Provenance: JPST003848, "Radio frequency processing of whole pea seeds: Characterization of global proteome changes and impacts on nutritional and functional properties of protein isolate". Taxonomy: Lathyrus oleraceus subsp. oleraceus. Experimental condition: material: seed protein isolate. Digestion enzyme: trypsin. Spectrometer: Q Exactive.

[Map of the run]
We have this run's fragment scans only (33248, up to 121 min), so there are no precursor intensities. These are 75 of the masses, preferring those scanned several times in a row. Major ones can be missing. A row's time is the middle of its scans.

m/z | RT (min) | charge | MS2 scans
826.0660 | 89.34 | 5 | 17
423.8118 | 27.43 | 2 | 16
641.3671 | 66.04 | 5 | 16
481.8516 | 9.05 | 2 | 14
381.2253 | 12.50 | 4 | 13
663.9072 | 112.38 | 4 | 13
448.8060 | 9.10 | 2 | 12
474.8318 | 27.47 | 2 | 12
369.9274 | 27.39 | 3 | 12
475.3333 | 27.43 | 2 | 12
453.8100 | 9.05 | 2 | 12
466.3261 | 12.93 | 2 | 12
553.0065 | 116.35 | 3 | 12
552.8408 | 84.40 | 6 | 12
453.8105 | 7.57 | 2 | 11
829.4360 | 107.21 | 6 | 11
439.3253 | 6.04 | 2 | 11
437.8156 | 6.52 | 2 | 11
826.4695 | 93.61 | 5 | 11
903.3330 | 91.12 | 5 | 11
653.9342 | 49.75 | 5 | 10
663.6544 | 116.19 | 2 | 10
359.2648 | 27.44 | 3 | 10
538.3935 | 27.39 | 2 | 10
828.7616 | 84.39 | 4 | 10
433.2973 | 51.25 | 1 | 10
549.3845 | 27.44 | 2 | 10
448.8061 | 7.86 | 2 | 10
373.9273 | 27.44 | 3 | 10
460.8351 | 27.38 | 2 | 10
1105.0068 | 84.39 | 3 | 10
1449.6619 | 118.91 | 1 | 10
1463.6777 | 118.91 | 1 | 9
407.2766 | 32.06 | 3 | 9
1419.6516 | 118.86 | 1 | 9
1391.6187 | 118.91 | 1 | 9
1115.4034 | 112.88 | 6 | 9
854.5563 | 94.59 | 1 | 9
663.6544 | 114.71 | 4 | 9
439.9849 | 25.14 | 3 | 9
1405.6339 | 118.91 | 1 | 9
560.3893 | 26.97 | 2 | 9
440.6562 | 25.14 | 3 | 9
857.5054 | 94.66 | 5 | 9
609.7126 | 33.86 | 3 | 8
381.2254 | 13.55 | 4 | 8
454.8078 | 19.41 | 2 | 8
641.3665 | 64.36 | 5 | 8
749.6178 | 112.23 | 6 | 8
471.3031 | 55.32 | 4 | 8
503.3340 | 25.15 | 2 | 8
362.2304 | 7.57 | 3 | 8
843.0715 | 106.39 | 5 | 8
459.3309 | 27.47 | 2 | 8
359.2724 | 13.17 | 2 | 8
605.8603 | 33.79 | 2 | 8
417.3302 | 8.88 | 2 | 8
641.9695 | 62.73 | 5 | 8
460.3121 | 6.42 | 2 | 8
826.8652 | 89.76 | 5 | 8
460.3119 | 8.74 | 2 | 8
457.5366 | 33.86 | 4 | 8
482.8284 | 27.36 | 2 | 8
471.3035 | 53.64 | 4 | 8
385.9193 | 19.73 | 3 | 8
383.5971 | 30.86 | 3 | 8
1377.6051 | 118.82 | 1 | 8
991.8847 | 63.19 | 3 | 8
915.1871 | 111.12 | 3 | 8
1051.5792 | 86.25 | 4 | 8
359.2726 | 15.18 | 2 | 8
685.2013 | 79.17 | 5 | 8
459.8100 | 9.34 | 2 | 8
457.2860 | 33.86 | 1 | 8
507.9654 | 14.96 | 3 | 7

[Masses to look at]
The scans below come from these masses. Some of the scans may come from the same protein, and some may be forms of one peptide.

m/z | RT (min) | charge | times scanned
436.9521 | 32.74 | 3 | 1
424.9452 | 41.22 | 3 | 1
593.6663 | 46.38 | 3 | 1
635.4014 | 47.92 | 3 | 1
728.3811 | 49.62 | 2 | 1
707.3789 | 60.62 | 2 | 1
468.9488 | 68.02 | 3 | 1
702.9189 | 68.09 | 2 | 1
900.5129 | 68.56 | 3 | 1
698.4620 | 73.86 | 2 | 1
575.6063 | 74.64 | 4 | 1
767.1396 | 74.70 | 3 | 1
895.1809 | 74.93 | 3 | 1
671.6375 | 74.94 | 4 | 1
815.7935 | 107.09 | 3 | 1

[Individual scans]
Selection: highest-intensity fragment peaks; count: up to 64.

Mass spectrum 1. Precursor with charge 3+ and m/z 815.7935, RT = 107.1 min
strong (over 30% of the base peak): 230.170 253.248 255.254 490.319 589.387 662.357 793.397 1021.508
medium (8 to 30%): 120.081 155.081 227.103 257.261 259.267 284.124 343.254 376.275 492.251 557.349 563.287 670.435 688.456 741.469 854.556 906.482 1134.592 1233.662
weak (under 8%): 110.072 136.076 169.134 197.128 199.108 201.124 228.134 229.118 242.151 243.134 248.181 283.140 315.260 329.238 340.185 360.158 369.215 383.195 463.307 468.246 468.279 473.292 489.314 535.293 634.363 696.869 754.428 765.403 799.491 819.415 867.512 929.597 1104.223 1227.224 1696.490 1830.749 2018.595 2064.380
Peak identities: [(376.275, "y1+ +K[+229.1629]"), (490.319, "y2+ +N"), (589.387, "y3+ +V"), (688.456, "y4+ +V"), (929.597, "y6+ +LQ"), (343.254, "b1+ +[+229.1629]-L"), (492.251, "b2+ +C[+45.9877]"), (563.287, "b3+ +A"), (662.357, "b4+ +V"), (793.397, "b5+ +M"), (906.482, "b6+ +L"), (1021.508, "b7+ +D"), (1134.592, "b8+ +I"), (1233.662, "b9+ +V"), (473.292, "y2-NH3+"), (799.491, "y5-NH3+"), (315.260, "a1+"), (535.293, "a3+"), (634.363, "a4+"), (765.403, "a5+"), (155.081, "int(GP)"), (199.108, "int(PE-CO)"), (201.124, "int(LD-CO)"), (227.103, "int(PE)"), (228.134, "int(QV)"), (229.118, "int(LD)"), (242.151, "int(LQ)"), (243.134, "int(EL)"), (284.124, "int(GPE)"), (340.185, "int(PEL)"), (360.158, "int(MLD)"), (383.195, "int(VGPE)"), (468.246, "int(PELQ)"), (230.170, "intact tag")]
Proposed peptides:
* [+229.1629]-LC[+45.9877]AVMLDIVGPELQVVNK[+229.1629]: 90%
Protein: Pyruvate kinase (KIW84_064783, A0A9D5A6L6)

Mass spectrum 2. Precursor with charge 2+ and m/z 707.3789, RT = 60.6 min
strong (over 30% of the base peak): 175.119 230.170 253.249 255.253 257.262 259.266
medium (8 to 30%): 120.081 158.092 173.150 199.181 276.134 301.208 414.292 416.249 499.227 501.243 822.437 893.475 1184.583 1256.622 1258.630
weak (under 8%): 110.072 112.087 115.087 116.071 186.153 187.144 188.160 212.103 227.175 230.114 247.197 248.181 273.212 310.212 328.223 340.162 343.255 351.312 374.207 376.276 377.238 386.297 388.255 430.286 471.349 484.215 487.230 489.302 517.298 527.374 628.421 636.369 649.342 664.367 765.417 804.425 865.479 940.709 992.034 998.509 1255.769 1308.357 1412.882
Peak identities: [(175.119, "y1+ +R"), (649.342, "y6+"), (998.509, "y9+ +TFT"), (416.249, "b1+ +(tmt)-W"), (517.298, "b2+ +T"), (664.367, "b3+ +F"), (765.417, "b4+ +T"), (822.437, "b5+ +G"), (893.475, "b6+ +A"), (158.092, "y1-NH3+"), (804.425, "b5-H2O+"), (388.255, "a1+"), (489.302, "a2+"), (636.369, "a3+"), (865.479, "a6+"), (112.087, "immonium R-NH3"), (120.081, "immonium F"), (230.170, "intact tag")]
Proposed peptides:
* (tmt)-WTFTGAFQAR: 99%
Protein: Pyruvate kinase (KIW84_064783, A0A9D5A6L6)

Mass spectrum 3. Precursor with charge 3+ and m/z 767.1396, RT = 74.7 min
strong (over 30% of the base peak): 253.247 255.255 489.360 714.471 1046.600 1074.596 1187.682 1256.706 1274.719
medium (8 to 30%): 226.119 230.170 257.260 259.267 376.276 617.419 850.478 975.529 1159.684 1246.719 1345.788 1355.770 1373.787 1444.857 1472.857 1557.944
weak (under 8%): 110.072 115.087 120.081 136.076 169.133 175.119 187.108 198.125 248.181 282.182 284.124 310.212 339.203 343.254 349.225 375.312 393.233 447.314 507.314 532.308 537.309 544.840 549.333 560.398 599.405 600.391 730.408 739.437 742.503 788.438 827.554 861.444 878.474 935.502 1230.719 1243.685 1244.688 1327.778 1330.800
Peak identities: [(376.276, "y1+ +K(tmt)"), (489.360, "y2+ +L"), (617.419, "y3+ +Q"), (714.471, "y4+ +P"), (827.554, "y5+ +I"), (393.233, "b1+ +(tmt)-Y"), (549.333, "b2+ +R"), (878.474, "b5+ +PTM"), (975.529, "b6+ +P"), (1074.596, "b7+ +V"), (1187.682, "b8+ +I"), (1274.719, "b9+ +S"), (1373.787, "b10+ +V"), (1472.857, "b11+ +V"), (599.405, "y3-H2O+"), (600.391, "y3-NH3+"), (349.225, "y4-NH3++"), (532.308, "b2-NH3+"), (730.408, "b4-NH3+"), (861.444, "b5-NH3+"), (1256.706, "b9-H2O+"), (1355.770, "b10-H2O+"), (850.478, "a5+"), (1046.600, "a7+"), (1159.684, "a8+"), (1246.719, "a9+"), (1345.788, "a10+"), (1444.857, "a11+"), (187.108, "int(SV)"), (198.125, "int(PQ-CO)"), (226.119, "int(PQ)"), (310.212, "int(PVI)"), (339.203, "int(IPQ)"), (136.076, "immonium Y"), (230.170, "intact tag")]
Proposed peptides:
* (tmt)-YRPTMPVISVVIPQLK(tmt): 99%
Protein: Pyruvate kinase (KIW84_064783, A0A9D5A6L6)

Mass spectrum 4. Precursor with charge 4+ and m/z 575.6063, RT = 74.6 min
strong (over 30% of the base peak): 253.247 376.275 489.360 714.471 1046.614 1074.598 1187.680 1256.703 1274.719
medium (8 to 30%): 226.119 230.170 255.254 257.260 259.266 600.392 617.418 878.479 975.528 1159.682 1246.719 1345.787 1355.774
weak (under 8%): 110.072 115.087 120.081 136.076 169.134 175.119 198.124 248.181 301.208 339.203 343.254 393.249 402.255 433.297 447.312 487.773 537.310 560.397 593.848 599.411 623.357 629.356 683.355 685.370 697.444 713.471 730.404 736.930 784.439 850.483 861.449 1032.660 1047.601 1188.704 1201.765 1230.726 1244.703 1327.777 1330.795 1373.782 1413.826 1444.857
Same neutral mass as scan 3, in a different charge state and at about the same time. The peaks in common include scan 3's b7+, b8+, b9+, b10+, y1+, y2+, y3+ and y4+.
Peak identities: [(376.275, "y1+ +K(tmt)"), (489.360, "y2+ +L"), (617.418, "y3+ +Q"), (714.471, "y4+ +P"), (878.479, "b5+"), (975.528, "b6+ +P"), (1074.598, "b7+ +V"), (1187.680, "b8+ +I"), (1274.719, "b9+ +S"), (1373.782, "b10+ +V"), (736.930, "b11++ +V"), (599.411, "y3-H2O+"), (600.392, "y3-NH3+"), (697.444, "y4-NH3+"), (629.356, "b3-NH3+"), (730.404, "b4-NH3+"), (861.449, "b5-NH3+"), (1256.703, "b9-H2O+"), (1355.774, "b10-H2O+"), (850.483, "a5+"), (1159.682, "a8+"), (1246.719, "a9+"), (1345.787, "a10+"), (198.124, "int(PQ-CO)"), (226.119, "int(PQ)"), (339.203, "int(IPQ)"), (136.076, "immonium Y"), (230.170, "intact tag")]
Proposed peptides:
* (tmt)-YRPTMPVISVVIPQLK(tmt): 99%
Protein: Pyruvate kinase (KIW84_064783, A0A9D5A6L6)

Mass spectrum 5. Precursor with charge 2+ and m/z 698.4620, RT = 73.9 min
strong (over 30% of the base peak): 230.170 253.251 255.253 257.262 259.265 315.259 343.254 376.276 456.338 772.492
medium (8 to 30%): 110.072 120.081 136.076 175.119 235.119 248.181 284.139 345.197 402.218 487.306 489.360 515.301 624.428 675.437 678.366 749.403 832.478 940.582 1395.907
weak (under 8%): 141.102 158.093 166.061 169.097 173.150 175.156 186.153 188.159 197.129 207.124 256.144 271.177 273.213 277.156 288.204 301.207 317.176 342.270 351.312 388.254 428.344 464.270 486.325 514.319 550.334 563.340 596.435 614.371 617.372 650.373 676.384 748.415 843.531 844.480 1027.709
Peak identities: [(376.276, "y1+ +K(tmt)"), (489.360, "y2+ +L"), (675.437, "y3+ +W"), (772.492, "y4+ +P"), (843.531, "y5+ +A"), (940.582, "y6+ +P"), (343.254, "b1+ +(tmt)-I"), (456.338, "b2+ +L"), (624.428, "b4+ +PA"), (315.259, "a1+"), (428.344, "a2+"), (596.435, "a4+"), (1395.907, "p+"), (230.170, "intact tag")]
Proposed peptides:
* (tmt)-ILPAPWLK(tmt): 99%
Protein: Argonaute 1 (KIW84_013449, A0A9D5BKD1)

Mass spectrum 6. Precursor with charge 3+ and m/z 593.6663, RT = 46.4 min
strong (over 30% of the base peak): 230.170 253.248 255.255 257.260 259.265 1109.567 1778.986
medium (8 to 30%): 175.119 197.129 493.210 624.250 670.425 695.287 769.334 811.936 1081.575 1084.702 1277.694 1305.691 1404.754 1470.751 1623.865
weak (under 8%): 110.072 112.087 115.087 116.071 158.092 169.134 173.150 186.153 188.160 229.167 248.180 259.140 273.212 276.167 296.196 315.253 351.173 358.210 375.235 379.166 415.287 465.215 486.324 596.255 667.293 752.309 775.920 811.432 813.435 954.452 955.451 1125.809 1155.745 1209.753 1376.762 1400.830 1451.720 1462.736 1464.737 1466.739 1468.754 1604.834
Peak identities: [(175.119, "y1+ +R"), (276.167, "y2+ +T"), (375.235, "y3+ +V"), (670.425, "y6+ +PVV"), (1084.702, "y8+ +GK[+229.1629]"), (1155.745, "y9+ +A"), (1400.830, "y11+ +NM"), (379.166, "b1+ +[+229.1629]-C[+45.9877]"), (493.210, "b2+ +N"), (624.250, "b3+ +M"), (695.287, "b4+ +A"), (752.309, "b5+ +G"), (1109.567, "b6+ +K[+229.1629]"), (1305.691, "b8+ +PV"), (1404.754, "b9+ +V"), (158.092, "y1-NH3+"), (259.140, "y2-NH3+"), (358.210, "y3-NH3+"), (351.173, "a1+"), (465.215, "a2+"), (596.255, "a3+"), (667.293, "a4+"), (1081.575, "a6+"), (1277.694, "a8+"), (1376.762, "a9+"), (1778.986, "p+"), (296.196, "int(PVV)"), (486.324, "int(AGK[+229.1629])"), (112.087, "immonium R-NH3"), (230.170, "intact tag")]
Proposed peptides:
* [+229.1629]-C[+45.9877]NMAGK[+229.1629]PVVVTR: 90%
Protein: Pyruvate kinase (KIW84_064783, A0A9D5A6L6)

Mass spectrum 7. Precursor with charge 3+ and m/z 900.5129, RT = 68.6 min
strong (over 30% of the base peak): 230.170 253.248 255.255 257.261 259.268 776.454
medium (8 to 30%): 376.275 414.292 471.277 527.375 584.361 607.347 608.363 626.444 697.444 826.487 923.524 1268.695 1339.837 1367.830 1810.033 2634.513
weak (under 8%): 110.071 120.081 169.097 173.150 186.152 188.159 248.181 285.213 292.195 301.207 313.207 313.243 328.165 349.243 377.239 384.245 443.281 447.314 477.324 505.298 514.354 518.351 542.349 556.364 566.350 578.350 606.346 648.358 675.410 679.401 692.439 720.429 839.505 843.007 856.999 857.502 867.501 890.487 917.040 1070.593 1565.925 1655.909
Peak identities: [(376.275, "y1+ +K(tmt)"), (477.324, "y2+ +T"), (608.363, "y3+ +M"), (679.401, "y4+ +A"), (776.454, "y5+ +P"), (923.524, "y6+ +F"), (1070.593, "y7+ +F"), (1268.695, "y9+ +PT"), (856.999, "y11++ +SK(tmt)"), (1810.033, "y12+ +P"), (648.358, "b4+"), (890.487, "b6+ +LE"), (384.245, "b2-CH4SO+"), (471.277, "b3-CH4SO+"), (584.361, "b4-CH4SO+"), (697.444, "b5-CH4SO+"), (826.487, "b6-CH4SO+"), (1367.830, "b9-CH4SO+"), (1565.925, "b11-CH4SO+"), (120.081, "immonium F"), (230.170, "intact tag"), (857.502, "y11++ isotope")]
Proposed peptides:
* (tmt)-M(ox)ASILEPSK(tmt)PTFFPAMTK(tmt): 99%
Protein: Pyruvate kinase (KIW84_064783, A0A9D5A6L6)

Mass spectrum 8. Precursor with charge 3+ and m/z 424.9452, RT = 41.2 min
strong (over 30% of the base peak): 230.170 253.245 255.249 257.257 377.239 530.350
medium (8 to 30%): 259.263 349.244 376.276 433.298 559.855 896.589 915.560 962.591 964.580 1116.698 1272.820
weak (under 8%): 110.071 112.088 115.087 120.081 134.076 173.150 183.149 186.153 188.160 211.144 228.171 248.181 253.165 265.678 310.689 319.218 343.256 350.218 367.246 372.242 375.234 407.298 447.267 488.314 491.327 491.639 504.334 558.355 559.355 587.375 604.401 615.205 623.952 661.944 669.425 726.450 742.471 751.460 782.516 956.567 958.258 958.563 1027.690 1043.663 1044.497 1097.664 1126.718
Peak identities: [(376.276, "y1+ +K(tmt)"), (433.298, "y2+ +G"), (530.350, "y3+ +P"), (265.678, "y3++"), (896.589, "y6+ +PLR"), (377.239, "b1+ +(tmt)-F"), (587.375, "b3+ +PL"), (372.242, "b4++ +R"), (669.425, "y4-NH3+"), (782.516, "y5-NH3+"), (726.450, "b4-NH3+"), (349.244, "a1+"), (1272.820, "p+"), (367.246, "int(PLR)"), (112.088, "immonium R-NH3"), (120.081, "immonium F"), (230.170, "intact tag")]
Proposed peptides:
* (tmt)-FPLRPGK(tmt): 98%
Protein: Argonaute 1 (KIW84_013449, A0A9D5BKD1)

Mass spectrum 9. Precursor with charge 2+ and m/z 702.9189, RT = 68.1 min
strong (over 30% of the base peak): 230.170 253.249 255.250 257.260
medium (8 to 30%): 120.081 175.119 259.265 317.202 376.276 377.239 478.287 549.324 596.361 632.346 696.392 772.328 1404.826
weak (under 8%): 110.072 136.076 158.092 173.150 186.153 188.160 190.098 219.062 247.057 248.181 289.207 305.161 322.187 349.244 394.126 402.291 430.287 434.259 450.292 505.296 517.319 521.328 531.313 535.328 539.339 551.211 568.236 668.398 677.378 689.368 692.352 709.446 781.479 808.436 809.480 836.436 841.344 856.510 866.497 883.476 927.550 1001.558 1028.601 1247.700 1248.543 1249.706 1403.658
Peak identities: [(376.276, "y1+ +K(tmt)"), (539.339, "y2+ +Y"), (596.361, "y3+ +G"), (709.446, "y4+ +L"), (856.510, "y5+ +F"), (927.550, "y6+ +A"), (1028.601, "y7+ +T"), (377.239, "b1+ +(tmt)-F"), (478.287, "b2+ +T"), (549.324, "b3+ +A"), (696.392, "b4+ +F"), (809.480, "b5+ +L"), (866.497, "b6+ +G"), (531.313, "b3-H2O+"), (349.244, "a1+"), (450.292, "a2+"), (521.328, "a3+"), (668.398, "a4+"), (781.479, "a5+"), (1404.826, "p+"), (120.081, "immonium F"), (136.076, "immonium Y"), (230.170, "intact tag")]
Proposed peptides:
* (tmt)-FTAFLGYK(tmt): 99%
Protein: 60S ribosomal protein L3 (KIW84_065169, A0A9D4WFY5)

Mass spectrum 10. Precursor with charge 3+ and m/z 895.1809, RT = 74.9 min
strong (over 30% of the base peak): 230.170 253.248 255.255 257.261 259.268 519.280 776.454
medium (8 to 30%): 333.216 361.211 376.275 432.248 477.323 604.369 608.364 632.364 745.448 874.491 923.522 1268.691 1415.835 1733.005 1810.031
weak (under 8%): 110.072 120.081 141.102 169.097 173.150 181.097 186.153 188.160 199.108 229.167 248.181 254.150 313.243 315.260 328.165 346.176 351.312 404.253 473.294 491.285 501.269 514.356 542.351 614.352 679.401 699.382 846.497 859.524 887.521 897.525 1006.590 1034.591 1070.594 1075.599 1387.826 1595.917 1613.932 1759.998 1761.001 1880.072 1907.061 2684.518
Compared with scan 7, this peptide measures about 16.00 Da lighter. Shared peaks include that scan's y2+, y3+, y4+, y5+, y6+, y7+, y9+ and y12+. Shifted by that mass: that scan's b4+ to 632.364, b6+ to 874.491.
Peak identities: [(376.275, "y1+ +K(tmt)"), (477.323, "y2+ +T"), (608.364, "y3+ +M"), (679.401, "y4+ +A"), (776.454, "y5+ +P"), (923.522, "y6+ +F"), (1070.594, "y7+ +F"), (1268.691, "y9+ +PT"), (1810.031, "y12+ +PSK(tmt)"), (361.211, "b1+ +(tmt)-M"), (432.248, "b2+ +A"), (519.280, "b3+ +S"), (632.364, "b4+ +I"), (745.448, "b5+ +L"), (874.491, "b6+ +E"), (1415.835, "b9+ +PSK(tmt)"), (1613.932, "b11+ +PT"), (1761.001, "b12+ +F"), (501.269, "b3-H2O+"), (614.352, "b4-H2O+"), (1595.917, "b11-H2O+"), (333.216, "a1+"), (404.253, "a2+"), (491.285, "a3+"), (604.369, "a4+"), (846.497, "a6+"), (1733.005, "a12+"), (328.165, "int(PTF-H2O)"), (346.176, "int(PTF)"), (542.351, "int(PSK(tmt))"), (887.521, "int(PSK(tmt)PTF)"), (120.081, "immonium F"), (230.170, "intact tag")]
Proposed peptides:
* (tmt)-MASILEPSK(tmt)PTFFPAMTK(tmt): 99%
Protein: Pyruvate kinase (KIW84_064783, A0A9D5A6L6)

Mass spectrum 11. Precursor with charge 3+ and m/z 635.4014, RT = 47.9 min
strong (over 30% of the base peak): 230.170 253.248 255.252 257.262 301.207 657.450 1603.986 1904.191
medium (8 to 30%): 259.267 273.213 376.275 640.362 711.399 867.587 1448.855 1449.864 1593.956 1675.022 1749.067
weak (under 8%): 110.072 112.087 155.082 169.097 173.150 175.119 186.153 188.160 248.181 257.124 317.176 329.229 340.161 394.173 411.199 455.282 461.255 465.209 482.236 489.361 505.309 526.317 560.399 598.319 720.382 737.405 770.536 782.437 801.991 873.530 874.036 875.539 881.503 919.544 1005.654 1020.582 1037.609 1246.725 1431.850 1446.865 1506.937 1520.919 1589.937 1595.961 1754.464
Peak identities: [(376.275, "y1+ +K(tmt)"), (489.361, "y2+ +L"), (560.399, "y3+ +A"), (657.450, "y4+ +P"), (329.229, "y4++"), (770.536, "y5+ +L"), (867.587, "y6+ +P"), (1506.937, "y13+"), (1603.986, "y14+ +P"), (301.207, "b1+ +(tmt)-A"), (455.282, "b3+ +PG"), (526.317, "b4+ +A"), (640.362, "b5+ +N"), (711.399, "b6+ +A"), (782.437, "b7+ +A"), (881.503, "b8+ +V"), (1037.609, "b9+ +R"), (1020.582, "b9-NH3+"), (273.213, "a1+"), (1904.191, "p+"), (257.124, "int(ANA)"), (340.161, "int(PGAN)"), (411.199, "int(PGANA)"), (482.236, "int(PGANAA)"), (112.087, "immonium R-NH3"), (230.170, "intact tag")]
Proposed peptides:
* (tmt)-APGANAAVRPLPALK(tmt): 99%
Protein: Argonaute 1 (KIW84_013449, A0A9D5BKD1)

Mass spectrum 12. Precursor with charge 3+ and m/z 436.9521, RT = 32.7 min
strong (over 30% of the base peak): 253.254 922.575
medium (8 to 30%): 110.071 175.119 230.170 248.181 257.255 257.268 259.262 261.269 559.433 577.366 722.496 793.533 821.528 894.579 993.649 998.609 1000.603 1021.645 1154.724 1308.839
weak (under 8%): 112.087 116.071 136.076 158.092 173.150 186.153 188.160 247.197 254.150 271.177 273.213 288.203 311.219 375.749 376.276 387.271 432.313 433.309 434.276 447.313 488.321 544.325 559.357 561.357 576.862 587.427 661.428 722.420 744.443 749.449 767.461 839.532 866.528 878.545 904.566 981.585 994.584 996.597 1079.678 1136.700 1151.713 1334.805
Peak identities: [(175.119, "y1+ +R"), (288.203, "y2+ +I"), (387.271, "y3+ +V"), (488.321, "y4+ +T"), (559.357, "y5+ +A"), (722.420, "y6+ +Y"), (587.427, "b1+ +(tmt)-K(tmt)"), (375.749, "b2++ +Y"), (821.528, "b3+ +A"), (922.575, "b4+ +T"), (1021.645, "b5+ +V"), (158.092, "y1-NH3+"), (271.177, "y2-NH3+"), (904.566, "b4-H2O+"), (559.433, "a1+"), (722.496, "a2+"), (793.533, "a3+"), (894.579, "a4+"), (993.649, "a5+"), (1308.839, "p+"), (112.087, "immonium R-NH3"), (136.076, "immonium Y"), (230.170, "intact tag")]
Proposed peptides:
* (tmt)-K(tmt)YATVIR: 99%
Protein: 60S ribosomal protein L3 (KIW84_065169, A0A9D4WFY5)

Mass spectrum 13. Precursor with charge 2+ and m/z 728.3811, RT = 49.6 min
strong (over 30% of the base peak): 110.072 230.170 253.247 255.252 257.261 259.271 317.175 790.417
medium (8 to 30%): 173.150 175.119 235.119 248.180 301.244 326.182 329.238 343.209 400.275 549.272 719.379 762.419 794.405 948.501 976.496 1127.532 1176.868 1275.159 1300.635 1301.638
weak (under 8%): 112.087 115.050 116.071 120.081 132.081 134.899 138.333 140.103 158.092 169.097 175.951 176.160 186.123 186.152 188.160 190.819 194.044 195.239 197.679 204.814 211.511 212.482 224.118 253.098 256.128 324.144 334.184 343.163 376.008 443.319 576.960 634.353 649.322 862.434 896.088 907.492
Peak identities: [(175.119, "y1+ +R"), (343.209, "y3+ +PA"), (794.405, "y7+"), (907.492, "y8+ +I"), (1127.532, "y10+ +AC[+45.9877]"), (329.238, "b1+ +[+229.1629]-V"), (400.275, "b2+ +A"), (549.272, "b3+ +C[+45.9877]"), (719.379, "b5+ +IG"), (790.417, "b6+ +A"), (976.496, "b7+ +W"), (158.092, "y1-NH3+"), (326.182, "y3-NH3+"), (649.322, "y5-NH3+"), (301.244, "a1+"), (762.419, "a6+"), (948.501, "a7+"), (110.072, "immonium H"), (112.087, "immonium R-NH3"), (230.170, "intact tag")]
Proposed peptides:
* [+229.1629]-VAC[+45.9877]IGAWHPAR: 90%
Protein: 60S ribosomal protein L3 (KIW84_065169, A0A9D4WFY5)

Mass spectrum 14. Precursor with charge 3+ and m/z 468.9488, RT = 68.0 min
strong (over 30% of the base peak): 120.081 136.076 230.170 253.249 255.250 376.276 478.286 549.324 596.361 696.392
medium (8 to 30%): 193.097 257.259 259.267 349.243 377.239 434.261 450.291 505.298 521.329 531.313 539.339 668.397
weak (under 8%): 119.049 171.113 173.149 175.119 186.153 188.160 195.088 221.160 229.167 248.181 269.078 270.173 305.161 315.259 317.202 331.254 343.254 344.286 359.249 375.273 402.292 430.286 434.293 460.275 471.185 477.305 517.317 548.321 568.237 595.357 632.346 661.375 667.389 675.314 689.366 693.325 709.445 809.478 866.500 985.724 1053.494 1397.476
The same neutral mass as scan 9, in a different charge state and at about the same time. Recurring here: scan 9's b3+, b4+, b5+, b6+, y1+, y2+, y3+ and y4+.
Peak identities: [(376.276, "y1+ +K(tmt)"), (539.339, "y2+ +Y"), (270.173, "y2++"), (596.361, "y3+ +G"), (709.445, "y4+ +L"), (377.239, "b1+ +(tmt)-F"), (478.286, "b2+ +T"), (549.324, "b3+ +A"), (696.392, "b4+ +F"), (809.478, "b5+ +L"), (866.500, "b6+ +G"), (359.249, "y1-NH3+"), (460.275, "b2-H2O+"), (531.313, "b3-H2O+"), (349.243, "a1+"), (450.291, "a2+"), (521.329, "a3+"), (668.397, "a4+"), (171.113, "int(LG)"), (120.081, "immonium F"), (136.076, "immonium Y"), (230.170, "intact tag")]
Proposed peptides:
* (tmt)-FTAFLGYK(tmt): 99%
Protein: 60S ribosomal protein L3 (KIW84_065169, A0A9D4WFY5)

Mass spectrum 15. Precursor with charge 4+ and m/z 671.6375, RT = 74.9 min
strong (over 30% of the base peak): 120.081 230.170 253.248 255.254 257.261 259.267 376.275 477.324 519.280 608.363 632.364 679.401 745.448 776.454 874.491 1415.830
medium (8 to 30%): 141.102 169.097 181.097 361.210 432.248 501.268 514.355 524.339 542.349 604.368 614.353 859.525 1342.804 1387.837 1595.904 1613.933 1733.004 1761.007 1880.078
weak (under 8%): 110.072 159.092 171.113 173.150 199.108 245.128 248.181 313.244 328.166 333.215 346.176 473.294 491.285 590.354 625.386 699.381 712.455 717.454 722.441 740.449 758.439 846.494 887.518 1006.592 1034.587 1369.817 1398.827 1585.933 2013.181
Same neutral mass as scan 10, at another charge and at about the same time. The peaks in common include that scan's b9+, b11+, b12+, y1+, y2+, y3+, y4+ and y5+.
Peak identities: [(376.275, "y1+ +K(tmt)"), (477.324, "y2+ +T"), (608.363, "y3+ +M"), (679.401, "y4+ +A"), (776.454, "y5+ +P"), (361.210, "b1+ +(tmt)-M"), (432.248, "b2+ +A"), (519.280, "b3+ +S"), (632.364, "b4+ +I"), (745.448, "b5+ +L"), (874.491, "b6+ +E"), (1415.830, "b9+ +PSK(tmt)"), (1613.933, "b11+ +PT"), (1761.007, "b12+ +F"), (590.354, "y3-H2O+"), (758.439, "y5-H2O+"), (501.268, "b3-H2O+"), (614.353, "b4-H2O+"), (333.215, "a1+"), (491.285, "a3+"), (604.368, "a4+"), (717.454, "a5+"), (846.494, "a6+"), (1387.837, "a9+"), (1585.933, "a11+"), (1733.004, "a12+"), (141.102, "int(PA-CO)"), (169.097, "int(PA)"), (171.113, "int(PT-CO)"), (181.097, "int(PT-H2O)"), (199.108, "int(PT)"), (245.128, "int(FP)"), (328.166, "int(PTF-H2O)"), (346.176, "int(PTF)"), (524.339, "int(PSK(tmt)-H2O)"), (542.349, "int(PSK(tmt))"), (740.449, "int(PSK(tmt)PT)"), (887.518, "int(PSK(tmt)PTF)"), (120.081, "immonium F"), (230.170, "intact tag")]
Proposed peptides:
* (tmt)-MASILEPSK(tmt)PTFFPAMTK(tmt): 99%
Protein: Pyruvate kinase (KIW84_064783, A0A9D5A6L6)

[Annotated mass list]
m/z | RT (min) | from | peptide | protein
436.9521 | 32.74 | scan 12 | (tmt)-K(tmt)YATVIR | 60S ribosomal protein L3 (A0A9D4WFY5)
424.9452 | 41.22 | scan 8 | (tmt)-FPLRPGK(tmt) | Argonaute 1 (A0A9D5BKD1)
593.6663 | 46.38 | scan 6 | [+229.1629]-C[+45.9877]NMAGK[+229.1629]PVVVTR | Pyruvate kinase (A0A9D5A6L6)
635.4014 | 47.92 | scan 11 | (tmt)-APGANAAVRPLPALK(tmt) | Argonaute 1 (A0A9D5BKD1)
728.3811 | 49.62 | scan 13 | [+229.1629]-VAC[+45.9877]IGAWHPAR | 60S ribosomal protein L3 (A0A9D4WFY5)
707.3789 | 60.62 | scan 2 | (tmt)-WTFTGAFQAR | Pyruvate kinase (A0A9D5A6L6)
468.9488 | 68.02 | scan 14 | (tmt)-FTAFLGYK(tmt) | 60S ribosomal protein L3 (A0A9D4WFY5)
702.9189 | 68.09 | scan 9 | (tmt)-FTAFLGYK(tmt) | 60S ribosomal protein L3 (A0A9D4WFY5)
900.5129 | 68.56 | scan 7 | (tmt)-M(ox)ASILEPSK(tmt)PTFFPAMTK(tmt) | Pyruvate kinase (A0A9D5A6L6)
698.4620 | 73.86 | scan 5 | (tmt)-ILPAPWLK(tmt) | Argonaute 1 (A0A9D5BKD1)
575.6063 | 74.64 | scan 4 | (tmt)-YRPTMPVISVVIPQLK(tmt) | Pyruvate kinase (A0A9D5A6L6)
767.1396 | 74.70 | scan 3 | (tmt)-YRPTMPVISVVIPQLK(tmt) | Pyruvate kinase (A0A9D5A6L6)
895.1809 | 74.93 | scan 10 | (tmt)-MASILEPSK(tmt)PTFFPAMTK(tmt) | Pyruvate kinase (A0A9D5A6L6)
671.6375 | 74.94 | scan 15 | (tmt)-MASILEPSK(tmt)PTFFPAMTK(tmt) | Pyruvate kinase (A0A9D5A6L6)
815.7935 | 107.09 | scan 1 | [+229.1629]-LC[+45.9877]AVMLDIVGPELQVVNK[+229.1629] | Pyruvate kinase (A0A9D5A6L6)

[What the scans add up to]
- Scans 1, 2, 3, 4, 6, 7, 10 and 15: 5 peptides of Pyruvate kinase (KIW84_064783, A0A9D5A6L6). These scans cover residues 14-31, 86-103, 302-313, 428-443 and 449-458 of its 526 residues.
- Scans 5, 8 and 11: 3 peptides of Argonaute 1 (KIW84_013449, A0A9D5BKD1). These scans cover residues 236-242, 622-629 and 1082-1096 of its 1106 residues.
- Scans 9, 12, 13 and 14: 3 peptides of 60S ribosomal protein L3 (KIW84_065169, A0A9D4WFY5). These scans cover residues 43-50, 155-161 and 252-262 of its 389 residues.